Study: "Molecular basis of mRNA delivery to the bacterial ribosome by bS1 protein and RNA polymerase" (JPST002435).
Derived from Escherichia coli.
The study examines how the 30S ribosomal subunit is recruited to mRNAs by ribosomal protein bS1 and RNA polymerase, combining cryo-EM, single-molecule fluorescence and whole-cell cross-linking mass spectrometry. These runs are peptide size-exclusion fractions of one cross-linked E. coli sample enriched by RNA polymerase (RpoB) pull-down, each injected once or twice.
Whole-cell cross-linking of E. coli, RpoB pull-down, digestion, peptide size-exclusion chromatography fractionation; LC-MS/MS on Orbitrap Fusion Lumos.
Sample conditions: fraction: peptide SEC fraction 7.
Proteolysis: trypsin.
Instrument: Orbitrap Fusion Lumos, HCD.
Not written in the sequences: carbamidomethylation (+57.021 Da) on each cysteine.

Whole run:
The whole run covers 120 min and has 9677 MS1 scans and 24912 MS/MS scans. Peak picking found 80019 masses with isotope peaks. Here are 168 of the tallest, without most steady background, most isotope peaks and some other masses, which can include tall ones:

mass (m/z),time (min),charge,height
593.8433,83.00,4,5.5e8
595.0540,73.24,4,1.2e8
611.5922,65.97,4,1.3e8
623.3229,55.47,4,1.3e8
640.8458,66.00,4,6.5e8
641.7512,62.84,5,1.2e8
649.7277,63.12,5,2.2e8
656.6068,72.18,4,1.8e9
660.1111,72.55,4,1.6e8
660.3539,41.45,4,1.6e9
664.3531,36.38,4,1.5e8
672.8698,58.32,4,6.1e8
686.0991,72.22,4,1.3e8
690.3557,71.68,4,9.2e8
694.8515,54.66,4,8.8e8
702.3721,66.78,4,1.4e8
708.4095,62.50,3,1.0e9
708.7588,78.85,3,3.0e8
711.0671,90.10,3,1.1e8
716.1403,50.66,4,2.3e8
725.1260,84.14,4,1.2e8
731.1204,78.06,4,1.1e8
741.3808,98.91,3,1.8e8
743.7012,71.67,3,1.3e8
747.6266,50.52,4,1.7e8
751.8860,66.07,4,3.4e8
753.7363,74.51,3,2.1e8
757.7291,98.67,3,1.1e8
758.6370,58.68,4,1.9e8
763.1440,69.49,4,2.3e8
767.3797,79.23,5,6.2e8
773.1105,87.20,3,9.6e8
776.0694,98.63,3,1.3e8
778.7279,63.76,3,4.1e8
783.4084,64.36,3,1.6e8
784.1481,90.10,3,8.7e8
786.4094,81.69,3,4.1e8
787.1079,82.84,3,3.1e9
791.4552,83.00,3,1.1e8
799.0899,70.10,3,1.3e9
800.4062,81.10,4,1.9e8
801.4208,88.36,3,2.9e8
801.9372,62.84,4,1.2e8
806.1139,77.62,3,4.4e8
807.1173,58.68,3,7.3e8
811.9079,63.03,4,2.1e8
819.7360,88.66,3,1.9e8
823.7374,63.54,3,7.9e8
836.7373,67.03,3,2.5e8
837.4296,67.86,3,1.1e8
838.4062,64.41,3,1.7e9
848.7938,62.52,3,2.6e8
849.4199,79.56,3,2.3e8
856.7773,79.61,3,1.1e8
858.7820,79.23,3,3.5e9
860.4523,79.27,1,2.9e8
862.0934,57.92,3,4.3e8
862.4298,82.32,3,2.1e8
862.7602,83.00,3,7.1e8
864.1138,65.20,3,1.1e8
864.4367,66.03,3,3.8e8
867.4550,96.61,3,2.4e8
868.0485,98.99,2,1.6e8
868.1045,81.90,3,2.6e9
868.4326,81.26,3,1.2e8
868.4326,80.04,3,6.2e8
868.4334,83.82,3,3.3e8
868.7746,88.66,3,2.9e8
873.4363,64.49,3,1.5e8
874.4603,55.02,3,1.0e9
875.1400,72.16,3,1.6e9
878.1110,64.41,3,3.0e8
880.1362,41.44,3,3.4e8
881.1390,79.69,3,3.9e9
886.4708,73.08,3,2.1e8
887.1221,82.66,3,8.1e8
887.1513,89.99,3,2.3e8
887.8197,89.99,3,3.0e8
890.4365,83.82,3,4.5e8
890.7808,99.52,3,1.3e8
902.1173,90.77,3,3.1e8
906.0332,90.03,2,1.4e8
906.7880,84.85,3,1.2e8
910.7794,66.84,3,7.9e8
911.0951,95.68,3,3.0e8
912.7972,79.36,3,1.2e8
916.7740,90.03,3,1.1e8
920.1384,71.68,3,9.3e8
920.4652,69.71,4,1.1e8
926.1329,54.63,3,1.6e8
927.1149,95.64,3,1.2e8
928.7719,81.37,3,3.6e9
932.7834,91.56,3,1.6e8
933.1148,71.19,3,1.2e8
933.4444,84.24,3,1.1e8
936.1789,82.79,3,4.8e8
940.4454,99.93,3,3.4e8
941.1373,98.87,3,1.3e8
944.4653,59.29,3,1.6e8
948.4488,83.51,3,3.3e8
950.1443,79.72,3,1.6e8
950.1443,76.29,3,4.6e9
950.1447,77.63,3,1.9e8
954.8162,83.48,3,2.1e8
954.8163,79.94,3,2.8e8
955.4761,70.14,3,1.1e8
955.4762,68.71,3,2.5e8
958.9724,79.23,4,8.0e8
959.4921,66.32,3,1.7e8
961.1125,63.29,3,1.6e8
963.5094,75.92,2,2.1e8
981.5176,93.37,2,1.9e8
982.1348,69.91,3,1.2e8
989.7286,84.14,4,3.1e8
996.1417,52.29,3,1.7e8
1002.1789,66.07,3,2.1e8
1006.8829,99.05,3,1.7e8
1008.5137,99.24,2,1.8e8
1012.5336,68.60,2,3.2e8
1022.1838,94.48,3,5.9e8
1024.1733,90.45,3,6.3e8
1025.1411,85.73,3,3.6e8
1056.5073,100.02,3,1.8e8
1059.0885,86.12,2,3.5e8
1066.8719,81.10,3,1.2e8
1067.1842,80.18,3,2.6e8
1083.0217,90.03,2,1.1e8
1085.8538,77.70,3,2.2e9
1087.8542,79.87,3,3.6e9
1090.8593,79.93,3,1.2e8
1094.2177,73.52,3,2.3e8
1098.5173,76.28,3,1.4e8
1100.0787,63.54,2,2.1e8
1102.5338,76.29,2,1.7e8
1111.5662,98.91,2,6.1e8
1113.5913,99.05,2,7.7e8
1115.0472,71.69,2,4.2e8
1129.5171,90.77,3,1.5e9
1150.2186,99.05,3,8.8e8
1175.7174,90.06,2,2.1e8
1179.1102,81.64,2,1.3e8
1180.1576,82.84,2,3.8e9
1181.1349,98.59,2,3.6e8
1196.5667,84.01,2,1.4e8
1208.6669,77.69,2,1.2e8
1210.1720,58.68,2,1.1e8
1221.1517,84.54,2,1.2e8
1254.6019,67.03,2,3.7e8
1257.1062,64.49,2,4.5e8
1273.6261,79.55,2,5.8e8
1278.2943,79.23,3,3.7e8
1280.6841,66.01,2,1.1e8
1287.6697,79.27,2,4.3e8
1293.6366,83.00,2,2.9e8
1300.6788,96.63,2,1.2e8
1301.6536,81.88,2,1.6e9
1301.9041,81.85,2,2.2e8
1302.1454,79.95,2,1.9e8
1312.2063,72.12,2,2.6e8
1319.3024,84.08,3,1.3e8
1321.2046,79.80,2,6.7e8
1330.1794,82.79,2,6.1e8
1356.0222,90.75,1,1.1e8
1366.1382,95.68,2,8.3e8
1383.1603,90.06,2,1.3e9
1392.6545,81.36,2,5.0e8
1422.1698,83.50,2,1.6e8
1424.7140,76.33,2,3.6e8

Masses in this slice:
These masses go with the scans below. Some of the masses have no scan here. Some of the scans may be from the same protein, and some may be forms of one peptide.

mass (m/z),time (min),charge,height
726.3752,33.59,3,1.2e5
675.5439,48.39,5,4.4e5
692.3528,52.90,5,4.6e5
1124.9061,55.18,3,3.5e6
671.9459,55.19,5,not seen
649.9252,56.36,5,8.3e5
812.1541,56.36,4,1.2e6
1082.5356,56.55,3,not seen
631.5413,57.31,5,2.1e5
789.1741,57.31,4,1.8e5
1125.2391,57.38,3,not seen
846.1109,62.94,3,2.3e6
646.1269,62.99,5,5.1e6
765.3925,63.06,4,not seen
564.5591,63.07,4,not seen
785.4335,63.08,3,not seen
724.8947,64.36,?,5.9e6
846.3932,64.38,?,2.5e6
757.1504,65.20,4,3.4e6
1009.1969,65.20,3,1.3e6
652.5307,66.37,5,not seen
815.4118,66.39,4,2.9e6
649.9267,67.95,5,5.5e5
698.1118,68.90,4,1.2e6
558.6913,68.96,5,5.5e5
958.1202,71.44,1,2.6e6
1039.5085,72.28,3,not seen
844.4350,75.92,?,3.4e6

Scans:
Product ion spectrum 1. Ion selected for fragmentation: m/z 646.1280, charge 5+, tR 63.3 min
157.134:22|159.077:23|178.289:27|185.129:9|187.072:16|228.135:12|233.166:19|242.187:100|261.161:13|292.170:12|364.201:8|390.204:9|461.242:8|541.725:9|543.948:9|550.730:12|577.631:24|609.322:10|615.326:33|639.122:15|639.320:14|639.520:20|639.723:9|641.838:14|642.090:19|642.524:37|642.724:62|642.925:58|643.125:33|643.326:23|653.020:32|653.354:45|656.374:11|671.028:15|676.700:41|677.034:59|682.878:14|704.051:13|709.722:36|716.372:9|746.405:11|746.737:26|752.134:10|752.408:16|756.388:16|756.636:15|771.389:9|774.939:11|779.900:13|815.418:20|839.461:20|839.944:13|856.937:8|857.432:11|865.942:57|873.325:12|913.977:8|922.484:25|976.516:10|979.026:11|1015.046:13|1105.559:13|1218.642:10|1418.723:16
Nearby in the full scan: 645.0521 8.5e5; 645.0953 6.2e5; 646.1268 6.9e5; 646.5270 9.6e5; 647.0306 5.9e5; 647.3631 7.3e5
Best candidate: DAND[Dehydrated]TGSTEVQVALLTAQINHLQGHFAEHK - 10%; else DANDTGS[Dehydrated]TEVQVALLTAQINHLQGHFAEHK - 10%; else DANDTGST[Dehydrated]EVQVALLTAQINHLQGHFAEHK - 5%; else DANDT[Dehydrated]GSTEVQVALLTAQINHLQGHFAEHK - 5%
Source protein: Small ribosomal subunit protein uS15 (rpsO, Q8X9M2), if the peptide is right
Assignments, taking the likeliest candidate: 159.077 -> a2; 187.072 -> b2; 543.948 -> y14 3+; 577.631 -> y15 3+; 615.326 -> y16 3+; 642.524 -> p-H2O 5+; 642.724 -> p-NH3 5+; 642.925 -> p-NH3 5+ isotope; 643.125 -> p-NH3 5+ 2nd isotope; 643.326 -> p-NH3 5+ 3rd isotope; 653.020 -> y17 3+; 653.354 -> y17 3+ isotope; 676.700 -> y18 3+; 677.034 -> y18 3+ isotope; 709.722 -> y19 3+; 752.408 -> y20 3+; 771.389 -> y13-NH3 2+; 779.900 -> y13 2+; 815.418 -> y14 2+; 856.937 -> y15-H2O 2+; 857.432 -> y15-NH3 2+; 865.942 -> y15 2+; 873.325 -> b9; 913.977 -> y16-NH3 2+; 922.484 -> y16 2+; 979.026 -> y17 2+

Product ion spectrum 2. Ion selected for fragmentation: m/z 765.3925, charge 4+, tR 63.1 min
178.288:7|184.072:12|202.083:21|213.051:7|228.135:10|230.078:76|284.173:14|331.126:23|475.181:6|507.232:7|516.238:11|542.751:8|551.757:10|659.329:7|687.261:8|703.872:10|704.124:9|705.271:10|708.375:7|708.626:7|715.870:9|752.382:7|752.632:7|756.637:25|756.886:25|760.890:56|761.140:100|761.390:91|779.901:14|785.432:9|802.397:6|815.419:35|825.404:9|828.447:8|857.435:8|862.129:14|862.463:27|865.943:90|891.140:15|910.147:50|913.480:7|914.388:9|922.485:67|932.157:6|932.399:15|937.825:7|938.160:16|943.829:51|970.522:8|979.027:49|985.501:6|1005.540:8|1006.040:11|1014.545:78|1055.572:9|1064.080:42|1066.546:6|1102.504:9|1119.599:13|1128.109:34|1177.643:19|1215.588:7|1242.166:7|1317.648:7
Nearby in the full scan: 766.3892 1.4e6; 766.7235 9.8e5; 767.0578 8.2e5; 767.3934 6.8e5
Best candidate: NDTGSTEVQVALLTAQINHLQGHFAEHK - 99%
Source protein: Small ribosomal subunit protein uS15 (rpsO, Q8X9M2)
Assignments: 202.083 -> a2; 213.051 -> b2-NH3; 228.135 -> internal VQ; 230.078 -> b2; 284.173 -> y2; 331.126 -> b3; 475.181 -> b5; 659.329 -> y11 2+; 687.261 -> b7-H2O; 705.271 -> b7; 715.870 -> y12 2+; 760.890 -> p-H2O 4+; 761.140 -> p-NH3 4+; 761.390 -> p-NH3 4+ isotope; 779.901 -> y13 2+; 785.432 -> y21 3+; 815.419 -> y14 2+; 825.404 -> y7; 828.447 -> y22 3+; 857.435 -> y15-NH3 2+; 862.129 -> y23 3+; 862.463 -> y23 3+ isotope; 865.943 -> y15 2+; 891.140 -> y24 3+; 910.147 -> y25 3+; 913.480 -> y16-H2O 2+; 914.388 -> b9-H2O; 922.485 -> y16 2+; 932.399 -> b9; 943.829 -> y26 3+; 970.522 -> y17-NH3 2+; 979.027 -> y17 2+; 1005.540 -> y18-H2O 2+; 1006.040 -> y18-NH3 2+; 1014.545 -> y18 2+; 1055.572 -> y19-NH3 2+; 1064.080 -> y19 2+; 1066.546 -> y9; 1102.504 -> b11; 1119.599 -> y20-NH3 2+; 1128.109 -> y20 2+; 1177.643 -> y21 2+; 1215.588 -> b12; 1242.166 -> y22 2+; 1317.648 -> y11

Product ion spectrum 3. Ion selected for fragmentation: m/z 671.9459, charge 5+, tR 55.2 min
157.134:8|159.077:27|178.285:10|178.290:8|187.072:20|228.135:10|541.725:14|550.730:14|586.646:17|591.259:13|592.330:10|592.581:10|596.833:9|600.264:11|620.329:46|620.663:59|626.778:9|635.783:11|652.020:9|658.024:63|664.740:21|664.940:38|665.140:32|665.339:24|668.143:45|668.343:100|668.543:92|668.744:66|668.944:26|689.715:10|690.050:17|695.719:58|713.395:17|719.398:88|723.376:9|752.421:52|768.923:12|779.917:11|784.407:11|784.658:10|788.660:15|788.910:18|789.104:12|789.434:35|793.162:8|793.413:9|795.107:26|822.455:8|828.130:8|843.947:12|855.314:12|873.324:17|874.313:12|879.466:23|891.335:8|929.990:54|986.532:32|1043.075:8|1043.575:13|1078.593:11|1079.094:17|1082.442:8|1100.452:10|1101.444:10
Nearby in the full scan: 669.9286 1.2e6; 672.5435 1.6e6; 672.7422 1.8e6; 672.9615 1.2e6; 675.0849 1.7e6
Best candidate: DANDTGSTEVQ[Ammonia-loss]VALLTAQINHLQGHFAEHKK - 30%; else DAN[Ammonia-loss]DTGSTEVQVALLTAQINHLQGHFAEHKK - 5%
Source protein: Small ribosomal subunit protein uS15 (rpsO, Q8X9M2), if the peptide is right
Assignments, taking the likeliest candidate: 159.077 -> a2; 187.072 -> b2; 228.135 -> internal IN; 586.646 -> y15 3+; 620.329 -> y16 3+; 620.663 -> y16 3+ isotope; 658.024 -> y17 3+; 668.343 -> p-H2O 5+; 668.543 -> p-H2O 5+ isotope; 668.744 -> p-H2O 5+ 2nd isotope; 668.944 -> p-H2O 5+ 3rd isotope; 695.719 -> y18 3+; 719.398 -> y19 3+; 723.376 -> y12 2+; 752.421 -> y20 3+; 779.917 -> y13 2+; 789.434 -> y21 3+; 822.455 -> y22 3+; 843.947 -> y14 2+; 873.324 -> b9-H2O; 874.313 -> b9-NH3; 879.466 -> y15 2+; 891.335 -> b9; 929.990 -> y16 2+; 986.532 -> y17 2+; 1043.075 -> y18 2+; 1043.575 -> y18 2+ isotope; 1078.593 -> y19 2+; 1079.094 -> y19 2+ isotope; 1101.444 -> b11

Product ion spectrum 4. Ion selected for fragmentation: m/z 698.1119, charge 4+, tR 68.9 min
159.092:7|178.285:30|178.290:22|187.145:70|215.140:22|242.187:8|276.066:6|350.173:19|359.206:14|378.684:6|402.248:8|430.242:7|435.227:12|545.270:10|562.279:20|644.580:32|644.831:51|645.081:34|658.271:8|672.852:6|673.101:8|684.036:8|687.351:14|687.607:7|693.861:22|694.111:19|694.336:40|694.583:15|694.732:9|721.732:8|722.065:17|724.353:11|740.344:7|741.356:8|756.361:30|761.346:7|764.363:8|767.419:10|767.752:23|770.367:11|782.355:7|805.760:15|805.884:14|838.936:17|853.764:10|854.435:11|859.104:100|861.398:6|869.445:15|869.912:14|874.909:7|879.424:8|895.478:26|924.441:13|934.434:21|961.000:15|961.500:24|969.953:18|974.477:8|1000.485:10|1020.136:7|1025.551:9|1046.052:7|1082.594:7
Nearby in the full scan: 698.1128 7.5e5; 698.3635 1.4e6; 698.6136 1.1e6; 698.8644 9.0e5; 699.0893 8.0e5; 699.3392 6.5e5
Best candidate: TICDHLAVLRPDVWLMIGHCGGLR - 99%
Source protein: AMP nucleosidase (amn, P0AE13)
Assignments: 159.092 -> immonium W; 187.145 -> a2; 215.140 -> b2; 276.066 -> internal CD; 350.173 -> y6 2+; 378.684 -> y7 2+; 402.248 -> y4; 435.227 -> y8 2+; 562.279 -> y5; 644.580 -> y22 4+; 644.831 -> y22 4+ isotope; 645.081 -> y22 4+ 2nd isotope; 672.852 -> y23 4+; 673.101 -> y23 4+ isotope; 684.036 -> y18 3+; 687.351 -> b12-H2O 2+; 693.861 -> p-NH3 4+; 694.111 -> p-NH3 4+ isotope; 721.732 -> y19 3+; 722.065 -> y19 3+ isotope; 740.344 -> b6; 756.361 -> y7; 767.419 -> y20 3+; 767.752 -> y20 3+ isotope; 805.760 -> y21 3+; 838.936 -> b14 2+; 859.104 -> y22 3+; 869.445 -> y8; 895.478 -> b15 2+; 961.000 -> b16 2+; 961.500 -> b16 2+ isotope; 1000.485 -> y9; 1025.551 -> y18 2+; 1046.052 -> b18 2+

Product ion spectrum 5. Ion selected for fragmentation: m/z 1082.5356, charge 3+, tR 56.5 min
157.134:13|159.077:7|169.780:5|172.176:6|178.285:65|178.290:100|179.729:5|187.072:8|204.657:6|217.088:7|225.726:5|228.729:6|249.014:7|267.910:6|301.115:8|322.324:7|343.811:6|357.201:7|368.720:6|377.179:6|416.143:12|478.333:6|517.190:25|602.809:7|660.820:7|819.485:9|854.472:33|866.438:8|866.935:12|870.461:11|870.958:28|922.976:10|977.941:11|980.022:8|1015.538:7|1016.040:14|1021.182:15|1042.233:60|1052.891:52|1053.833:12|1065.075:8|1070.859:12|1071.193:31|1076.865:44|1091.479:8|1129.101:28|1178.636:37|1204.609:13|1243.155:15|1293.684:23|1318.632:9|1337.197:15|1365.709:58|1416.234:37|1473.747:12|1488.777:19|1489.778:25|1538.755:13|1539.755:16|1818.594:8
Best candidate: DANDTGSTEVQVALLTAQINHLQ[Deamidated]GHFAEHK - 60%; else DANDTGSTEVQVALLTAQIN[Deamidated]HLQGHFAEHK - 15%
Source protein: Small ribosomal subunit protein uS15 (rpsO, Q8X9M2), if the peptide is right
Assignments, taking the likeliest candidate: 159.077 -> a2; 187.072 -> b2; 301.115 -> b3; 416.143 -> b4; 517.190 -> b5; 866.438 -> y15 2+; 866.935 -> y15 2+ isotope; 922.976 -> y16 2+; 1076.865 -> p-NH3 3+; 1318.632 -> y11

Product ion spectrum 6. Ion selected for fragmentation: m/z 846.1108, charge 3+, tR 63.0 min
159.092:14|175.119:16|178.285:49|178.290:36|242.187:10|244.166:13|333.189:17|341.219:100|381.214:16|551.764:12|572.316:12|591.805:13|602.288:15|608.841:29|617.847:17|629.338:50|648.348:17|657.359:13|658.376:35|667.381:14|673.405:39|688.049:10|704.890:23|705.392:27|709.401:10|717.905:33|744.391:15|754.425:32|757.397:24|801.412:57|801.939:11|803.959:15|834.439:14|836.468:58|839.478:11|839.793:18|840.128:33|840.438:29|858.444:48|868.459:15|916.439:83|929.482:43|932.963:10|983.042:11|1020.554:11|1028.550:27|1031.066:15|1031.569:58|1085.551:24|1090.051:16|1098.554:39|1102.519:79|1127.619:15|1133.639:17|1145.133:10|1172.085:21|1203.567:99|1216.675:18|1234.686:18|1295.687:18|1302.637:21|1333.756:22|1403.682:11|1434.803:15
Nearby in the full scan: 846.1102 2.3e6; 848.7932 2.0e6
Best candidate: KQGLFVYPSLTVTWDGSTTNPPK - 99%
Source protein: AMP nucleosidase (amn, P0AE13)
Assignments: 159.092 -> immonium W; 244.166 -> y2; 341.219 -> y3; 551.764 -> y10 2+; 602.288 -> y11 2+; 608.841 -> b11-H2O 2+; 617.847 -> b11 2+; 657.359 -> y6; 658.376 -> b12-H2O 2+; 667.381 -> b12 2+; 673.405 -> b6; 717.905 -> b13 2+; 744.391 -> y7; 801.412 -> y8; 801.939 -> b14-H2O 2+; 836.468 -> b7; 840.438 -> p-NH3 3+; 868.459 -> b15 2+; 916.439 -> y9; 1020.554 -> b9; 1090.051 -> b20-NH3 2+; 1098.554 -> b20 2+; 1102.519 -> y10; 1133.639 -> b10; 1203.567 -> y11; 1216.675 -> b11-H2O; 1234.686 -> b11; 1302.637 -> y12; 1333.756 -> b12; 1403.682 -> y13; 1434.803 -> b13

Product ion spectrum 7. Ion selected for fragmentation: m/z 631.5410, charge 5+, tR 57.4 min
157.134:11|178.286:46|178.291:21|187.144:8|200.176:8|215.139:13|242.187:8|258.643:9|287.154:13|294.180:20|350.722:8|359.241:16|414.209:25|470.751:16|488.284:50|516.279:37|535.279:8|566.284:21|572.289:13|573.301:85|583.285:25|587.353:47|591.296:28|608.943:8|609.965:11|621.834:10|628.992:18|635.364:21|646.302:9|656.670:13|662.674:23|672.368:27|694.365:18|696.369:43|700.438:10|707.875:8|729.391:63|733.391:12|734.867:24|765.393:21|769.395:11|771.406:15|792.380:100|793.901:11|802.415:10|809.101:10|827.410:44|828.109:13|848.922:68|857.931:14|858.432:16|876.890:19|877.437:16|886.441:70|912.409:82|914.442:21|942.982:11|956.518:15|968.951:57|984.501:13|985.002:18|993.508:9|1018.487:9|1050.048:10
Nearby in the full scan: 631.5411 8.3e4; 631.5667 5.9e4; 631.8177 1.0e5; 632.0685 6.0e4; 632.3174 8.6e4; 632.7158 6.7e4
Best candidate: KHQMPAWHLITADGQGITLVNIGVGPSNAK - 99%
Source protein: AMP nucleosidase (amn, P0AE13)
Assignments: 187.144 -> internal IT-CO; 215.139 -> internal IT; 258.643 -> y5 2+; 287.154 -> y6 2+; 516.279 -> y5; 572.289 -> b15 3+; 573.301 -> y6; 591.296 -> b16 3+; 621.834 -> b10 2+; 628.992 -> b17 3+; 635.364 -> y13 2+; 662.674 -> b18 3+; 672.368 -> y7; 707.875 -> b12 2+; 729.391 -> y8; 733.391 -> b20 3+; 765.393 -> b13 2+; 771.406 -> b21 3+; 793.901 -> b14 2+; 809.101 -> b22 3+; 828.109 -> b23 3+; 848.922 -> b15-H2O 2+; 857.931 -> b15 2+; 858.432 -> b15 2+ isotope; 877.437 -> b16-H2O 2+; 886.441 -> b16 2+; 942.982 -> b17 2+; 956.518 -> y10; 984.501 -> b18-H2O 2+; 985.002 -> b18-NH3 2+; 993.508 -> b18 2+; 1050.048 -> b19 2+
Another precursor seems to contribute: ERAPELMIDGEMHGDAALVEAIR (4+), giving 359.241 -> y3; 488.284 -> y4; 583.285 -> b5; 587.353 -> y5; 696.369 -> b6; 700.438 -> y6; 827.410 -> b7

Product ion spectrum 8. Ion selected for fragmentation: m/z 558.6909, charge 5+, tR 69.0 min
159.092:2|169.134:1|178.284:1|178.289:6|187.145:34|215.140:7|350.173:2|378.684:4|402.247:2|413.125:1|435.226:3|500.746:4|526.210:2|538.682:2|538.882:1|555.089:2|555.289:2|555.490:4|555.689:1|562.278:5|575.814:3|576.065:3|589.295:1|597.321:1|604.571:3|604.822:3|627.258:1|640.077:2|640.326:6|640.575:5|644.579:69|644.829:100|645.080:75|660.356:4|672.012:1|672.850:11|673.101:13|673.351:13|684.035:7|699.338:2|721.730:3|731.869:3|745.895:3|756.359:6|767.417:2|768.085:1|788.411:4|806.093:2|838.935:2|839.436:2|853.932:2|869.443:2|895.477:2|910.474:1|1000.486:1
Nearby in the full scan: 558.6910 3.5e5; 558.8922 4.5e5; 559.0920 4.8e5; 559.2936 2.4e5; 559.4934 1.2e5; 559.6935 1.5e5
Same neutral mass as scan 4, in a different charge state and at about the same time. The peaks in common include scan 4's y7, y7 2+, y8, y8 2+, y9, y18 3+, y19 3+ and y20 3+.
Best candidate: TICDHLAVLRPDVWLMIGHCGGLR - 99%
Source protein: AMP nucleosidase (amn, P0AE13)
Assignments: 159.092 -> immonium W; 187.145 -> a2; 215.140 -> b2; 350.173 -> y6 2+; 378.684 -> y7 2+; 402.247 -> y4; 413.125 -> internal CDH; 435.226 -> y8 2+; 500.746 -> y9 2+; 526.210 -> internal ICDH; 555.089 -> p-H2O 5+; 555.289 -> p-NH3 5+; 555.490 -> p-NH3 5+ isotope; 555.689 -> p-NH3 5+ 2nd isotope; 562.278 -> y5; 597.321 -> b15 3+; 627.258 -> b5; 660.356 -> y17 3+; 684.035 -> y18 3+; 699.338 -> y6; 721.730 -> y19 3+; 745.895 -> b13 2+; 756.359 -> y7; 767.417 -> y20 3+; 838.935 -> b14 2+; 839.436 -> b14 2+ isotope; 869.443 -> y8; 895.477 -> b15 2+; 1000.486 -> y9

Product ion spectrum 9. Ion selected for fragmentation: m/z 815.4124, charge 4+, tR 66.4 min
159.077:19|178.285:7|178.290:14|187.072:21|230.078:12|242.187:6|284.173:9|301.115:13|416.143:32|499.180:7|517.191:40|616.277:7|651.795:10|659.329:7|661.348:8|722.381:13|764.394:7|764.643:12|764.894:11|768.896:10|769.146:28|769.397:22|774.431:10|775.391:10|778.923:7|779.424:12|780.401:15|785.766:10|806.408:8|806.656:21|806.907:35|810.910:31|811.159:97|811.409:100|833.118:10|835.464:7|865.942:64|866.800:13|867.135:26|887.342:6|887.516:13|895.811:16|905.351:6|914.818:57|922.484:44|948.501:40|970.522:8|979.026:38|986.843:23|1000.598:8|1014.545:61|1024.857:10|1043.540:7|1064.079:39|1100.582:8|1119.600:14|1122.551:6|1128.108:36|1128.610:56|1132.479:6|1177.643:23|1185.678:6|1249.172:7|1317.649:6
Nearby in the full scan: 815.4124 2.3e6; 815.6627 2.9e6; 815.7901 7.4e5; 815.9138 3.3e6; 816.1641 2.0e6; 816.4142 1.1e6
Against scan 2, this peptide measures about 200.08 Da heavier. The peaks in common include that scan's y11 2+, y15 2+, y16 2+, y17 2+, y18 2+, y19 2+, y20 2+ and y21 2+. Moved by the same mass: scan 2's b7 to 905.351 (b9 here), b9 to 1132.479 (b11 here).
Best candidate: DANDTGSTE[Methyl]VQVALLTAQINHLQGHFAEHK - 85%
Source protein: Small ribosomal subunit protein uS15 (rpsO, Q8X9M2)
Assignments: 159.077 -> a2; 187.072 -> b2; 230.078 -> internal ND; 284.173 -> y2; 301.115 -> b3; 416.143 -> b4; 499.180 -> b5-H2O; 517.191 -> b5; 659.329 -> y11 2+; 768.896 -> y28 4+; 769.146 -> y28 4+ isotope; 769.397 -> y28 4+ 2nd isotope; 806.408 -> y14-H2O 2+; 806.907 -> y14-NH3 2+; 810.910 -> p-H2O 4+; 811.159 -> p-NH3 4+; 811.409 -> p-NH3 4+ isotope; 833.118 -> y22 3+; 865.942 -> y15 2+; 866.800 -> y23 3+; 867.135 -> y23 3+ isotope; 887.342 -> b9-H2O; 895.811 -> y24 3+; 905.351 -> b9; 914.818 -> y25 3+; 922.484 -> y16 2+; 948.501 -> y26 3+; 970.522 -> y17-NH3 2+; 979.026 -> y17 2+; 986.843 -> y27 3+; 1014.545 -> y18 2+; 1024.857 -> y28 3+; 1064.079 -> y19 2+; 1119.600 -> y20-NH3 2+; 1128.108 -> y20 2+; 1128.610 -> y20 2+ isotope; 1132.479 -> b11; 1177.643 -> y21 2+; 1249.172 -> y22 2+; 1317.649 -> y11

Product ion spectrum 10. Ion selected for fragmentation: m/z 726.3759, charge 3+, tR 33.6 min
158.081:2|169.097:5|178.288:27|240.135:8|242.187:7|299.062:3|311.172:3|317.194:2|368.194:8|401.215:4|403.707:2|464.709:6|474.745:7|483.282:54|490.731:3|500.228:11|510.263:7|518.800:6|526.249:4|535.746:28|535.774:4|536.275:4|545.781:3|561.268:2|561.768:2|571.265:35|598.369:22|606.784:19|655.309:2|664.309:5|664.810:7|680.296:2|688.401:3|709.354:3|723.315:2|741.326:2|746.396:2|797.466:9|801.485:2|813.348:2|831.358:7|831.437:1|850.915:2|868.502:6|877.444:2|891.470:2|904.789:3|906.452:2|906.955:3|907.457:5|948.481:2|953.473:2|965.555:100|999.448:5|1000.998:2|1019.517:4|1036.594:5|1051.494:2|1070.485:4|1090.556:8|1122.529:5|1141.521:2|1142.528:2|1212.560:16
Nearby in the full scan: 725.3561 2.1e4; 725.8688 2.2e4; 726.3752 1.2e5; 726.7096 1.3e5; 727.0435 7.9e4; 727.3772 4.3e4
Best candidate: not identified

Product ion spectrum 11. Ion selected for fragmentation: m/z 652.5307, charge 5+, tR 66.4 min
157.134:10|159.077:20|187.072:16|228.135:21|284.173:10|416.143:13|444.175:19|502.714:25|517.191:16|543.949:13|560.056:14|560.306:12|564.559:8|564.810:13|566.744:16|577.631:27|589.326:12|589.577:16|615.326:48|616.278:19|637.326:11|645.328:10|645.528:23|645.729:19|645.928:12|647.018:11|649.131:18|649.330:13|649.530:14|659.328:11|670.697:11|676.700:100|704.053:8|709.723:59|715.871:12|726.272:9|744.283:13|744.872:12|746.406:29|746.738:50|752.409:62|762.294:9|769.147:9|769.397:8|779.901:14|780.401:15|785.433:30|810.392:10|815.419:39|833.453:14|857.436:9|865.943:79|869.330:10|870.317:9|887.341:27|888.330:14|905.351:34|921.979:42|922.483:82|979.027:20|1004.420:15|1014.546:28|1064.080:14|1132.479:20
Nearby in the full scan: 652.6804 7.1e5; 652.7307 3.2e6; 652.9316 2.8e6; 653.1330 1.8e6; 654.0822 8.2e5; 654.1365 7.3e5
The same neutral mass as scan 9, in a different charge state and at about the same time. Recurring here: that scan's b11, y2, y11 2+, y15 2+, y16 2+, y17 2+, y18 2+ and y19 2+.
Best candidate: DANDTGSTE[Methyl]VQVALLTAQINHLQGHFAEHK - 90%
Source protein: Small ribosomal subunit protein uS15 (rpsO, Q8X9M2)
Assignments: 159.077 -> a2; 187.072 -> b2; 228.135 -> internal VQ; 284.173 -> y2; 416.143 -> b4; 517.191 -> b5; 543.949 -> y14 3+; 577.631 -> y15 3+; 615.326 -> y16 3+; 649.131 -> p-NH3 5+; 649.330 -> p-NH3 5+ isotope; 649.530 -> p-NH3 5+ 2nd isotope; 659.328 -> y11 2+; 676.700 -> y18 3+; 709.723 -> y19 3+; 715.871 -> y12 2+; 744.283 -> b8-H2O; 752.409 -> y20 3+; 762.294 -> b8; 779.901 -> y13 2+; 780.401 -> y13 2+ isotope; 785.433 -> y21 3+; 815.419 -> y14 2+; 857.436 -> y15-NH3 2+; 865.943 -> y15 2+; 887.341 -> b9-H2O; 888.330 -> b9-NH3; 905.351 -> b9; 922.483 -> y16 2+; 979.027 -> y17 2+; 1004.420 -> b10; 1014.546 -> y18 2+; 1064.080 -> y19 2+; 1132.479 -> b11

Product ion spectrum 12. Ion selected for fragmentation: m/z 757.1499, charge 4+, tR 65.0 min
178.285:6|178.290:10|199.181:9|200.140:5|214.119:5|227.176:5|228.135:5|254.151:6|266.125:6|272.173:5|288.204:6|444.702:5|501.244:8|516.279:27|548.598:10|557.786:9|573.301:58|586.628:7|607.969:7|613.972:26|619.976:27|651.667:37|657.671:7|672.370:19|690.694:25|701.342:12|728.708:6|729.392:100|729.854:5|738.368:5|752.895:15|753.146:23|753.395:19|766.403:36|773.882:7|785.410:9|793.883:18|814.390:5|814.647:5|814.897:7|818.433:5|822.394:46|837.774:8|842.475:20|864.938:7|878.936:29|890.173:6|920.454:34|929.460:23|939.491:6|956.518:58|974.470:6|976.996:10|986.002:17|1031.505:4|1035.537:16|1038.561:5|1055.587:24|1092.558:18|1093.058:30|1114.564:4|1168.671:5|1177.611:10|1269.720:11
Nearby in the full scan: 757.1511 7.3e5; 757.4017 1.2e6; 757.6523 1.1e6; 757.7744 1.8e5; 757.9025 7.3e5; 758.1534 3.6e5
Relative to scan 7, the neutral mass is about 128.10 Da lighter. Recurring here: that scan's y5, y6, y7, y8 and y10. Moved by the same mass, divided by the ion's charge: that scan's b10 2+ to 557.786 (b9 2+ here), b13 2+ to 701.342 (b12 2+ here), b14 2+ to 729.854 (b13 2+ here), b15 2+ to 793.883 (b14 2+ here), b16 2+ to 822.394 (b15 2+ here).
Best candidate: HQMPAWHLITADGQGITLVNIGVGPSNAK - 99%
Source protein: AMP nucleosidase (amn, P0AE13)
Assignments: 199.181 -> internal LI-CO; 200.140 -> y2-H2O; 214.119 -> internal VN; 227.176 -> internal LI; 228.135 -> internal NI; 254.151 -> internal VGP; 266.125 -> b2; 444.702 -> b7 2+; 501.244 -> b8 2+; 516.279 -> y5; 548.598 -> b15 3+; 557.786 -> b9 2+; 573.301 -> y6; 619.976 -> b17 3+; 657.671 -> b18 3+; 672.370 -> y7; 690.694 -> b19 3+; 701.342 -> b12 2+; 728.708 -> b20 3+; 729.392 -> y8; 729.854 -> b13 2+; 752.895 -> p-NH3 4+; 753.146 -> p-NH3 4+ isotope; 753.395 -> p-NH3 4+ 2nd isotope; 766.403 -> b21 3+; 785.410 -> b22 3+; 793.883 -> b14 2+; 818.433 -> b23 3+; 822.394 -> b15 2+; 842.475 -> y9; 878.936 -> b16 2+; 920.454 -> b17-H2O 2+; 929.460 -> b17 2+; 939.491 -> y10-NH3; 956.518 -> y10; 976.996 -> b18-H2O 2+; 986.002 -> b18 2+; 1035.537 -> b19 2+; 1038.561 -> y11-NH3; 1055.587 -> y11; 1092.558 -> b20 2+; 1093.058 -> b20 2+ isotope; 1114.564 -> b9; 1168.671 -> y12; 1177.611 -> b22 2+; 1269.720 -> y13

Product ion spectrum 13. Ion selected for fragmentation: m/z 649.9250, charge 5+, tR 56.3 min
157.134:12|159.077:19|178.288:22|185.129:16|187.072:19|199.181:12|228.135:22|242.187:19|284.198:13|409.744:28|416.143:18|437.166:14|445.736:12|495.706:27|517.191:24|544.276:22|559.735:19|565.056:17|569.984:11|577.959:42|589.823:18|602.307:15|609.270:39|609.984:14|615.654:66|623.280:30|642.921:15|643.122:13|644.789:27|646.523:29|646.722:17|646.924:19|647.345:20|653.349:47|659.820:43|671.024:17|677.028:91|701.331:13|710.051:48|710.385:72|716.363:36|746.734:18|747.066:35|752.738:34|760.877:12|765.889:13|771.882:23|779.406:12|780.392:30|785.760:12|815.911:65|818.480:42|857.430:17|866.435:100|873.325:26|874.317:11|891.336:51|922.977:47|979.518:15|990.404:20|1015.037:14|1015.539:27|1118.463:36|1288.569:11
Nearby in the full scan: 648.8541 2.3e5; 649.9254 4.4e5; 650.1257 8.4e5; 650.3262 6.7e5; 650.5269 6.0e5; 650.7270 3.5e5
Compared with scan 11, this peptide measures about 13.03 Da lighter. Recurring here: scan 11's b2, b4 and b5.
Best candidate: DANDTGSTEVQVALLTAQIN[Deamidated]HLQGHFAEHK - 90%
Source protein: Small ribosomal subunit protein uS15 (rpsO, Q8X9M2)
Assignments: 157.134 -> internal AL-CO; 159.077 -> a2; 185.129 -> internal AL; 187.072 -> b2; 228.135 -> internal VQ; 284.198 -> internal VAL; 416.143 -> b4; 517.191 -> b5; 544.276 -> y14 3+; 577.959 -> y15 3+; 602.307 -> y10 2+; 615.654 -> y16 3+; 646.523 -> p-NH3 5+; 646.722 -> p-NH3 5+ isotope; 646.924 -> p-NH3 5+ 2nd isotope; 653.349 -> y17 3+; 659.820 -> y11 2+; 677.028 -> y18 3+; 710.051 -> y19 3+; 710.385 -> y19 3+ isotope; 716.363 -> y12 2+; 752.738 -> y20 3+; 771.882 -> y13-NH3 2+; 780.392 -> y13 2+; 785.760 -> y21 3+; 815.911 -> y14 2+; 857.430 -> y15-H2O 2+; 866.435 -> y15 2+; 873.325 -> b9-H2O; 874.317 -> b9-NH3; 891.336 -> b9; 922.977 -> y16 2+; 979.518 -> y17 2+; 990.404 -> b10; 1015.037 -> y18 2+; 1015.539 -> y18 2+ isotope; 1118.463 -> b11; 1288.569 -> b13

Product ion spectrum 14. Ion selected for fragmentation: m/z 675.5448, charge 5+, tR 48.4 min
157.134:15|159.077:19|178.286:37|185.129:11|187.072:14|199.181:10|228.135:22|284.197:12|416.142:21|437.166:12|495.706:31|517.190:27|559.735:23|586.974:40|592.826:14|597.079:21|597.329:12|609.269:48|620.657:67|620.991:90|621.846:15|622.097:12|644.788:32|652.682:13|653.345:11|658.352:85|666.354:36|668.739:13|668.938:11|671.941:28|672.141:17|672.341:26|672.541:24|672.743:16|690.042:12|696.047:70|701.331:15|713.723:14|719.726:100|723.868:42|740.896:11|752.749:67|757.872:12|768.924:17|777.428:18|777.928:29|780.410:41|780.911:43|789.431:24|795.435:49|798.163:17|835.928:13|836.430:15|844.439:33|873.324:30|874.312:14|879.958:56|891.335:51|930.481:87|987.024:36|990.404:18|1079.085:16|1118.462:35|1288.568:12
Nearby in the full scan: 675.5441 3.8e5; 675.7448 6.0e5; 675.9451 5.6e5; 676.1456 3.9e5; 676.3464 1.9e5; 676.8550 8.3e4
Relative to scan 13, this peptide measures about 128.10 Da heavier. The peaks in common include that scan's b2, b4, b5, b9, b10, b11 and b13. Moved by the same mass, divided by the ion's charge: scan 13's y10 2+ to 666.354 (y11 2+ here), y11 2+ to 723.868 (y12 2+ here), y12 2+ to 780.410 (y13 2+ here), y13 2+ to 844.439 (y14 2+ here), y14 2+ to 879.958 (y15 2+ here).
Best candidate: DANDTGSTEVQVALLTAQIN[Deamidated]HLQGHFAEHKK - 80%
Source protein: Small ribosomal subunit protein uS15 (rpsO, Q8X9M2), if the peptide is right
Assignments: 157.134 -> internal AL-CO; 159.077 -> a2; 185.129 -> internal AL; 187.072 -> b2; 228.135 -> internal VQ; 284.197 -> internal VAL; 416.142 -> b4; 517.190 -> b5; 586.974 -> y15 3+; 620.657 -> y16 3+; 620.991 -> y16 3+ isotope; 658.352 -> y17 3+; 666.354 -> y11 2+; 671.941 -> p-H2O 5+; 672.141 -> p-NH3 5+; 672.341 -> p-NH3 5+ isotope; 672.541 -> p-NH3 5+ 2nd isotope; 672.743 -> p-NH3 5+ 3rd isotope; 696.047 -> y18 3+; 719.726 -> y19 3+; 723.868 -> y12 2+; 752.749 -> y20 3+; 780.410 -> y13 2+; 780.911 -> y13 2+ isotope; 795.435 -> y21 3+; 835.928 -> y14-NH3 2+; 836.430 -> y14-NH3 2+ isotope; 844.439 -> y14 2+; 873.324 -> b9-H2O; 874.312 -> b9-NH3; 879.958 -> y15 2+; 891.335 -> b9; 930.481 -> y16 2+; 987.024 -> y17 2+; 990.404 -> b10; 1079.085 -> y19 2+; 1118.462 -> b11; 1288.568 -> b13

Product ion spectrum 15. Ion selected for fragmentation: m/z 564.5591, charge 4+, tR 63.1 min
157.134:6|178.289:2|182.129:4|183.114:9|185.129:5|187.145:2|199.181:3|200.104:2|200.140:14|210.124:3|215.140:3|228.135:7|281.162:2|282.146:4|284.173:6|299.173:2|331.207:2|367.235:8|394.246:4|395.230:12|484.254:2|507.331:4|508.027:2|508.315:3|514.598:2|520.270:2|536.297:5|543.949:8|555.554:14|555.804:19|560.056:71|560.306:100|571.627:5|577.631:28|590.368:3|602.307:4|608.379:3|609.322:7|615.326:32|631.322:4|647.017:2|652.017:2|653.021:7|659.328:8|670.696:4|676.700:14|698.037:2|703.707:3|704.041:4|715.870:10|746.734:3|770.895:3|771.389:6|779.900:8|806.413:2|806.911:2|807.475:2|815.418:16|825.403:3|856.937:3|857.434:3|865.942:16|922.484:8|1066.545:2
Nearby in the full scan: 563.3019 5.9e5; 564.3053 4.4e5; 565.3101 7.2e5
Compared with scan 2, the neutral mass is about 803.33 Da lighter. Recurring here: that scan's y7, y9, y11 2+, y12 2+, y13 2+, y14 2+, y15 2+ and y16 2+. Moved by the same mass: that scan's b11 to 299.173 (b3 here).
Best candidate: QVALLTAQINHLQGHFAEHK - 99%
Source protein: Small ribosomal subunit protein uS15 (rpsO, Q8X9M2)
Assignments: 157.134 -> internal AL-CO; 185.129 -> internal AL; 187.145 -> internal LT-CO; 200.104 -> internal AQ; 200.140 -> a2; 210.124 -> b2-H2O; 215.140 -> internal LT; 228.135 -> b2; 281.162 -> b3-H2O; 282.146 -> b3-NH3; 284.173 -> y2; 299.173 -> b3; 394.246 -> b4-H2O; 395.230 -> b4-NH3; 484.254 -> y4; 507.331 -> b5-H2O; 508.315 -> b5-NH3; 520.270 -> y13 3+; 543.949 -> y14 3+; 560.056 -> p-H2O 4+; 560.306 -> p-NH3 4+; 577.631 -> y15 3+; 602.307 -> y10 2+; 608.379 -> b6-H2O; 615.326 -> y16 3+; 631.322 -> y5; 653.021 -> y17 3+; 659.328 -> y11 2+; 676.700 -> y18 3+; 703.707 -> b19 3+; 704.041 -> b19 3+ isotope; 715.870 -> y12 2+; 770.895 -> y13-H2O 2+; 771.389 -> y13-NH3 2+; 779.900 -> y13 2+; 806.413 -> y14-H2O 2+; 806.911 -> y14-NH3 2+; 807.475 -> b8-H2O; 815.418 -> y14 2+; 825.403 -> y7; 856.937 -> y15-H2O 2+; 857.434 -> y15-NH3 2+; 865.942 -> y15 2+; 922.484 -> y16 2+; 1066.545 -> y9

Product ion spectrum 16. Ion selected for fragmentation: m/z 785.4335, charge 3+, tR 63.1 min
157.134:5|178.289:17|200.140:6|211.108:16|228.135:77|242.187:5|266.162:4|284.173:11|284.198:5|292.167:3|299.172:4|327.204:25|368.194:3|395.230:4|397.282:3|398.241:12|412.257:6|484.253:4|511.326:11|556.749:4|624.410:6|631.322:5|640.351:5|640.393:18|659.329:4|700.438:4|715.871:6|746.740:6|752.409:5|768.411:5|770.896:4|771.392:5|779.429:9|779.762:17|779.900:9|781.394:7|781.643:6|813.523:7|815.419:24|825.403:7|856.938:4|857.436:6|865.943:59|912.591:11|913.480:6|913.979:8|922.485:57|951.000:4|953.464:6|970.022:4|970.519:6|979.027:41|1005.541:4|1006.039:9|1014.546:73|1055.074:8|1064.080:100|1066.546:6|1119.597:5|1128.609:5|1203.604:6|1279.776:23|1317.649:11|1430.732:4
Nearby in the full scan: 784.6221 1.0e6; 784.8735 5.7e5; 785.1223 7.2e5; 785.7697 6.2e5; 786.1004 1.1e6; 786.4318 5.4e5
Relative to scan 15, this peptide measures about 99.07 Da heavier. Shared peaks include that scan's y7, y9, y11 2+, y12 2+, y13 2+, y14 2+, y15 2+ and y16 2+. Shifted by that mass: that scan's b2 to 327.204 (b3 here), b3 to 398.241 (b4 here).
Best candidate: VQVALLTAQINHLQGHFAEHK - 99%
Source protein: Small ribosomal subunit protein uS15 (rpsO, Q8X9M2)
Assignments: 200.140 -> a2; 211.108 -> b2-NH3; 228.135 -> b2; 266.162 -> y2-H2O; 284.173 -> y2; 284.198 -> internal VAL; 299.172 -> internal QVA; 327.204 -> b3; 397.282 -> internal VALL; 398.241 -> b4; 412.257 -> internal QVAL; 484.253 -> y4; 511.326 -> b5; 624.410 -> b6; 631.322 -> y5; 659.329 -> y11 2+; 715.871 -> y12 2+; 752.409 -> y20 3+; 770.896 -> y13-H2O 2+; 771.392 -> y13-NH3 2+; 779.429 -> p-H2O 3+; 779.762 -> p-NH3 3+; 779.900 -> y13 2+; 815.419 -> y14 2+; 825.403 -> y7; 856.938 -> y15-H2O 2+; 857.436 -> y15-NH3 2+; 865.943 -> y15 2+; 913.480 -> y16-H2O 2+; 913.979 -> y16-NH3 2+; 922.485 -> y16 2+; 953.464 -> y8; 970.022 -> y17-H2O 2+; 970.519 -> y17-NH3 2+; 979.027 -> y17 2+; 1005.541 -> y18-H2O 2+; 1006.039 -> y18-NH3 2+; 1014.546 -> y18 2+; 1055.074 -> y19-H2O 2+; 1064.080 -> y19 2+; 1066.546 -> y9; 1119.597 -> y20-NH3 2+; 1203.604 -> y10; 1317.649 -> y11; 1430.732 -> y12

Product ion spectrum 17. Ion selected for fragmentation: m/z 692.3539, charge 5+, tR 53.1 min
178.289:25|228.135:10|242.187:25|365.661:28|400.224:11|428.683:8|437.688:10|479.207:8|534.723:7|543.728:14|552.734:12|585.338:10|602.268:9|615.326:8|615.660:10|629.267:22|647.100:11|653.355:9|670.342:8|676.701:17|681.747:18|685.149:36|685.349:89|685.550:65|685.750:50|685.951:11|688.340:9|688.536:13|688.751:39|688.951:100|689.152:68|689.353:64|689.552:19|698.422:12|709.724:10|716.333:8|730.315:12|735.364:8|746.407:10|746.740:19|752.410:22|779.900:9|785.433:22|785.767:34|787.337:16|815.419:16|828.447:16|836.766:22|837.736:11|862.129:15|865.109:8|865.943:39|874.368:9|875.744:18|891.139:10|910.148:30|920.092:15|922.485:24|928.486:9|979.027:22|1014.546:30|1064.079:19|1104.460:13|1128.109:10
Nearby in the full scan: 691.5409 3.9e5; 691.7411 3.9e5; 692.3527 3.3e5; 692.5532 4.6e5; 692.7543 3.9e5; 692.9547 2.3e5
Against scan 2, this peptide measures about 399.19 Da heavier. The peaks in common include scan 2's y18 2+, y19 2+, y20 2+, y21 3+, y22 3+, y23 3+, y24 3+ and y25 3+. Moved by the same mass: scan 2's b2 to 629.267 (b6 here), b3 to 730.315 (b7 here), b5 to 874.368 (b9 here), b7 to 1104.460 (b11 here).
Best candidate: GRDANDTGSTEVQVALLTAQINHLQGHFAEHK - 90%
Source protein: Small ribosomal subunit protein uS15 (rpsO, Q8X9M2)
Assignments: 228.135 -> internal VQ; 365.661 -> b7 2+; 428.683 -> b9-H2O 2+; 437.688 -> b9 2+; 479.207 -> b10-H2O 2+; 543.728 -> b11-H2O 2+; 552.734 -> b11 2+; 602.268 -> b12 2+; 615.326 -> y16 3+; 615.660 -> y16 3+ isotope; 629.267 -> b6; 676.701 -> y18 3+; 688.751 -> p-H2O 5+; 688.951 -> p-NH3 5+; 689.152 -> p-NH3 5+ isotope; 689.353 -> p-NH3 5+ 2nd isotope; 689.552 -> p-NH3 5+ 3rd isotope; 709.724 -> y19 3+; 730.315 -> b7; 752.410 -> y20 3+; 779.900 -> y13 2+; 785.433 -> y21 3+; 785.767 -> y21 3+ isotope; 787.337 -> b8; 815.419 -> y14 2+; 828.447 -> y22 3+; 862.129 -> y23 3+; 865.943 -> y15 2+; 874.368 -> b9; 891.139 -> y24 3+; 910.148 -> y25 3+; 922.485 -> y16 2+; 979.027 -> y17 2+; 1014.546 -> y18 2+; 1064.079 -> y19 2+; 1104.460 -> b11; 1128.109 -> y20 2+

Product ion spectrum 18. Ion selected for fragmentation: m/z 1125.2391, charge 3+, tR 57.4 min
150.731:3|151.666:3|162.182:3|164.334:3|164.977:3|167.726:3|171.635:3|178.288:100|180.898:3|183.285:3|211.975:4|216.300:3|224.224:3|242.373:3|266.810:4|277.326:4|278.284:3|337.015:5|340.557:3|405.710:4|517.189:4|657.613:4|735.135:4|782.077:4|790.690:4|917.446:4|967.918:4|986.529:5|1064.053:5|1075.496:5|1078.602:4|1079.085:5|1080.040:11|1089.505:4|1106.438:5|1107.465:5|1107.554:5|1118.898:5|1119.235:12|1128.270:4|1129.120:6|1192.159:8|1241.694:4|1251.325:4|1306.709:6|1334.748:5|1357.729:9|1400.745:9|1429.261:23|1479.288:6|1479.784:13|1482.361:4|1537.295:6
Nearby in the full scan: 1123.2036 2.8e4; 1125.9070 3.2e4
Best candidate: unassigned

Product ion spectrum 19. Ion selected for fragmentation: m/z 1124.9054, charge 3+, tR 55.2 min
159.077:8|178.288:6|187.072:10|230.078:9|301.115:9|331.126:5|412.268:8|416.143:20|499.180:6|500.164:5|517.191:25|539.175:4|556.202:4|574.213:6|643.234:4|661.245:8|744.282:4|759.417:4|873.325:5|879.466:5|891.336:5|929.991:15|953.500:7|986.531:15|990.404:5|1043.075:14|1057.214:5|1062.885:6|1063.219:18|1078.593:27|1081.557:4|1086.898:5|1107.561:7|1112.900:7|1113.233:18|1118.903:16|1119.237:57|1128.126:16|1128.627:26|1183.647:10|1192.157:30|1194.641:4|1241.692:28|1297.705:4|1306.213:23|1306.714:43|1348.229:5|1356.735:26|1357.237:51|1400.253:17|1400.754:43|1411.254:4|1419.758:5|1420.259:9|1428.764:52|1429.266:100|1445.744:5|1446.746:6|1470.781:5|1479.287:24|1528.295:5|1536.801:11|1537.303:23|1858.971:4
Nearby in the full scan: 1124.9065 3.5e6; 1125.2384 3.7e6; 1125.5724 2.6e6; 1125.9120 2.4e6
Relative to scan 9, the neutral mass is about 114.07 Da heavier. Recurring here: that scan's b2, b3, b4 and b5. Shifted by that mass, divided by the ion's charge: that scan's y22 2+ to 1306.213 (y23 2+ here), y28 3+ to 1062.885 (y29 3+ here).
Best candidate: DANDTGSTEVQVALLTAQINHLQGHFAEHKK - 99%
Source protein: Small ribosomal subunit protein uS15 (rpsO, Q8X9M2)
Assignments: 159.077 -> a2; 187.072 -> b2; 230.078 -> internal ND; 301.115 -> b3; 331.126 -> internal NDT; 412.268 -> y3; 416.143 -> b4; 499.180 -> b5-H2O; 500.164 -> b5-NH3; 517.191 -> b5; 556.202 -> b6-H2O; 574.213 -> b6; 643.234 -> b7-H2O; 661.245 -> b7; 744.282 -> b8-H2O; 759.417 -> y6; 873.325 -> b9-H2O; 879.466 -> y15 2+; 891.336 -> b9; 929.991 -> y16 2+; 953.500 -> y8; 986.531 -> y17 2+; 990.404 -> b10; 1043.075 -> y18 2+; 1062.885 -> y29 3+; 1063.219 -> y29 3+ isotope; 1078.593 -> y19 2+; 1081.557 -> y9; 1118.903 -> p-H2O 3+; 1119.237 -> p-NH3 3+; 1128.126 -> y20 2+; 1128.627 -> y20 2+ isotope; 1183.647 -> y21-NH3 2+; 1192.157 -> y21 2+; 1194.641 -> y10; 1241.692 -> y22 2+; 1297.705 -> y23-NH3 2+; 1306.213 -> y23 2+; 1306.714 -> y23 2+ isotope; 1348.229 -> y24-NH3 2+; 1356.735 -> y24 2+; 1357.237 -> y24 2+ isotope; 1400.253 -> y25 2+; 1400.754 -> y25 2+ isotope; 1419.758 -> y26-H2O 2+; 1420.259 -> y26-NH3 2+; 1428.764 -> y26 2+; 1429.266 -> y26 2+ isotope; 1445.744 -> y12; 1446.746 -> y12 isotope; 1470.781 -> y27-NH3 2+; 1479.287 -> y27 2+; 1528.295 -> y28-NH3 2+; 1536.801 -> y28 2+; 1537.303 -> y28 2+ isotope; 1858.971 -> y16

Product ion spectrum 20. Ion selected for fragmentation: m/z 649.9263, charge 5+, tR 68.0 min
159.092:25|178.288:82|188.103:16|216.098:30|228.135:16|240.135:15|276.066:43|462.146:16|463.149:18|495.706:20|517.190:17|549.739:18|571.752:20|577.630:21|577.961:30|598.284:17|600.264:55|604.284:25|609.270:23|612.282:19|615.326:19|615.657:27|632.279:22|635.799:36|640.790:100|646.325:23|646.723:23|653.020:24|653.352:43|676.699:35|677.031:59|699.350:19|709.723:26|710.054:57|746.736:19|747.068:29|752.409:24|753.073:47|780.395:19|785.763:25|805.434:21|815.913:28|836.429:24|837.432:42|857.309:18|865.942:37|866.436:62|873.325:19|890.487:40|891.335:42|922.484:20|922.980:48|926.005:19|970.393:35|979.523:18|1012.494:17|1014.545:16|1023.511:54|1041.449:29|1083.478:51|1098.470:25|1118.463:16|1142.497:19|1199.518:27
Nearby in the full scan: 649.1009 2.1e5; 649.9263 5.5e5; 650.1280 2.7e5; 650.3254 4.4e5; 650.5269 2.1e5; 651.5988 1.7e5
Best candidate: DANDTGSTEVQVALLTAQIN[Deamidated]HLQGHFAEHK - 45%; else DANDTGSTEVQVALLTAQINHLQ[Deamidated]GHFAEHK - 20%; else DANDTGSTEVQVALLTAQ[Deamidated]INHLQGHFAEHK - 20%
Source protein: Small ribosomal subunit protein uS15 (rpsO, Q8X9M2)
Assignments, taking the likeliest candidate: 517.190 -> b5; 577.961 -> y15 3+; 615.657 -> y16 3+; 646.325 -> p-H2O 5+; 653.352 -> y17 3+; 677.031 -> y18 3+; 710.054 -> y19 3+; 780.395 -> y13 2+; 785.763 -> y21 3+; 815.913 -> y14 2+; 866.436 -> y15 2+; 873.325 -> b9-H2O; 891.335 -> b9; 922.980 -> y16 2+; 979.523 -> y17 2+; 1118.463 -> b11; 1199.518 -> b12-H2O

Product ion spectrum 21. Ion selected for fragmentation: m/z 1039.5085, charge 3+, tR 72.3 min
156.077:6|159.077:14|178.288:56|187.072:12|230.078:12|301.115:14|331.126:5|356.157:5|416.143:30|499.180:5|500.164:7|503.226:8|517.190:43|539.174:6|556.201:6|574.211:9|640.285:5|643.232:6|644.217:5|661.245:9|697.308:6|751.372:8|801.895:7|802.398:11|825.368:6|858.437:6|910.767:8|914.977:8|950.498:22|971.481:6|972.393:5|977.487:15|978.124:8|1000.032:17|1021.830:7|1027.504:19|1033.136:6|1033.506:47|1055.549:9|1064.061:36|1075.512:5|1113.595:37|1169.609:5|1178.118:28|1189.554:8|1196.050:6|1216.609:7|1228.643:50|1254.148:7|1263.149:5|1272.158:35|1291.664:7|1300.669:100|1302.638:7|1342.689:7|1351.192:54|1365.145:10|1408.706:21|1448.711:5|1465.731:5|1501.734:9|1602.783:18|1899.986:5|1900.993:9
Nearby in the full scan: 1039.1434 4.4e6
Relative to scan 19, this peptide measures about 256.19 Da lighter. Recurring here: that scan's b2, b3, b4, b5, b6 and b7. Moved by the same mass: that scan's y3 to 156.077 (y1 here), y6 to 503.226 (y4 here), y8 to 697.308 (y6 here), y9 to 825.368 (y7 here), y12 to 1189.554 (y10 here).
Best candidate: DANDTGSTEVQVALLTAQINHLQGHFAEH - 99%
Source protein: Small ribosomal subunit protein uS15 (rpsO, Q8X9M2)
Assignments: 156.077 -> y1; 159.077 -> a2; 187.072 -> b2; 230.078 -> internal ND; 301.115 -> b3; 331.126 -> internal NDT; 356.157 -> y3; 416.143 -> b4; 499.180 -> b5-H2O; 500.164 -> b5-NH3; 503.226 -> y4; 517.190 -> b5; 556.201 -> b6-H2O; 574.211 -> b6; 640.285 -> y5; 643.232 -> b7-H2O; 644.217 -> b7-NH3; 661.245 -> b7; 697.308 -> y6; 751.372 -> y13 2+; 801.895 -> y14 2+; 802.398 -> y14 2+ isotope; 825.368 -> y7; 858.437 -> y15 2+; 914.977 -> y16 2+; 950.498 -> y17 2+; 972.393 -> b10-H2O; 977.487 -> y27 3+; 1000.032 -> y18 2+; 1033.506 -> p-H2O 3+; 1055.549 -> y19-NH3 2+; 1064.061 -> y19 2+; 1075.512 -> y9; 1113.595 -> y20 2+; 1169.609 -> y21-NH3 2+; 1178.118 -> y21 2+; 1189.554 -> y10; 1228.643 -> y22 2+; 1263.149 -> y23-H2O 2+; 1272.158 -> y23 2+; 1291.664 -> y24-H2O 2+; 1300.669 -> y24 2+; 1302.638 -> y11; 1342.689 -> y25-NH3 2+; 1351.192 -> y25 2+; 1408.706 -> y26 2+; 1465.731 -> y27 2+; 1501.734 -> y13; 1602.783 -> y14; 1899.986 -> y17; 1900.993 -> y17 isotope

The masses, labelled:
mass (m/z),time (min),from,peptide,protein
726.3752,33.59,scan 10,unknown,-
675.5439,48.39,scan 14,DANDTGSTEVQVALLTAQIN[Deamidated]HLQGHFAEHKK (uncertain),"rpsO, if the peptide is right"
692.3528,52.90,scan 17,GRDANDTGSTEVQVALLTAQINHLQGHFAEHK,rpsO
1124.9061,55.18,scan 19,DANDTGSTEVQVALLTAQINHLQGHFAEHKK,rpsO
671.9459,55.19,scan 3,DANDTGSTEVQ[Ammonia-loss]VALLTAQINHLQGHFAEHKK (only a guess),"rpsO, if the peptide is right"
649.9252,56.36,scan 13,DANDTGSTEVQVALLTAQIN[Deamidated]HLQGHFAEHK,rpsO
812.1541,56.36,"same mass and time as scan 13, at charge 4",DANDTGSTEVQVALLTAQIN[Deamidated]HLQGHFAEHK,rpsO
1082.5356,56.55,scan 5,DANDTGSTEVQVALLTAQINHLQ[Deamidated]GHFAEHK (uncertain),"rpsO, if the peptide is right"
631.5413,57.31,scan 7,KHQMPAWHLITADGQGITLVNIGVGPSNAK,amn
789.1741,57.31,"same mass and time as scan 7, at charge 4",KHQMPAWHLITADGQGITLVNIGVGPSNAK,amn
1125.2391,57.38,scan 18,unknown,-
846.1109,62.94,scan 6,KQGLFVYPSLTVTWDGSTTNPPK,amn
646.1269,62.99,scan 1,DAND[Dehydrated]TGSTEVQVALLTAQINHLQGHFAEHK (only a guess),"rpsO, if the peptide is right"
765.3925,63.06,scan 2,NDTGSTEVQVALLTAQINHLQGHFAEHK,rpsO
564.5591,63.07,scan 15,QVALLTAQINHLQGHFAEHK,rpsO
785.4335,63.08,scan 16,VQVALLTAQINHLQGHFAEHK,rpsO
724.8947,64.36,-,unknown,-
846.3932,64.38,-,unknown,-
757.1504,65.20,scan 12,HQMPAWHLITADGQGITLVNIGVGPSNAK,amn
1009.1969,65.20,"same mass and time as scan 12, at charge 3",HQMPAWHLITADGQGITLVNIGVGPSNAK,amn
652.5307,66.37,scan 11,DANDTGSTE[Methyl]VQVALLTAQINHLQGHFAEHK,rpsO
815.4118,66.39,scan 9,DANDTGSTE[Methyl]VQVALLTAQINHLQGHFAEHK,rpsO
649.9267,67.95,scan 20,DANDTGSTEVQVALLTAQIN[Deamidated]HLQGHFAEHK (site uncertain),rpsO
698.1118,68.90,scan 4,TICDHLAVLRPDVWLMIGHCGGLR,amn
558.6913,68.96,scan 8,TICDHLAVLRPDVWLMIGHCGGLR,amn
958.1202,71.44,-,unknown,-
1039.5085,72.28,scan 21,DANDTGSTEVQVALLTAQINHLQGHFAEH,rpsO
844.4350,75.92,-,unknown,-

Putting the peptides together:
- Scans 2, 9, 11, 13, 15, 16, 17, 19, 20 and 21: 7 peptides of Small ribosomal subunit protein uS15 (rpsO, Q8X9M2). These scans cover residues 16-48 of its 89 residues. Scans 1, 3, 5 and 14 may belong here too.
- Scans 4, 6, 7, 8 and 12: 4 peptides of AMP nucleosidase (amn, P0AE13). These scans cover residues 48-70 and 257-310 of its 484 residues.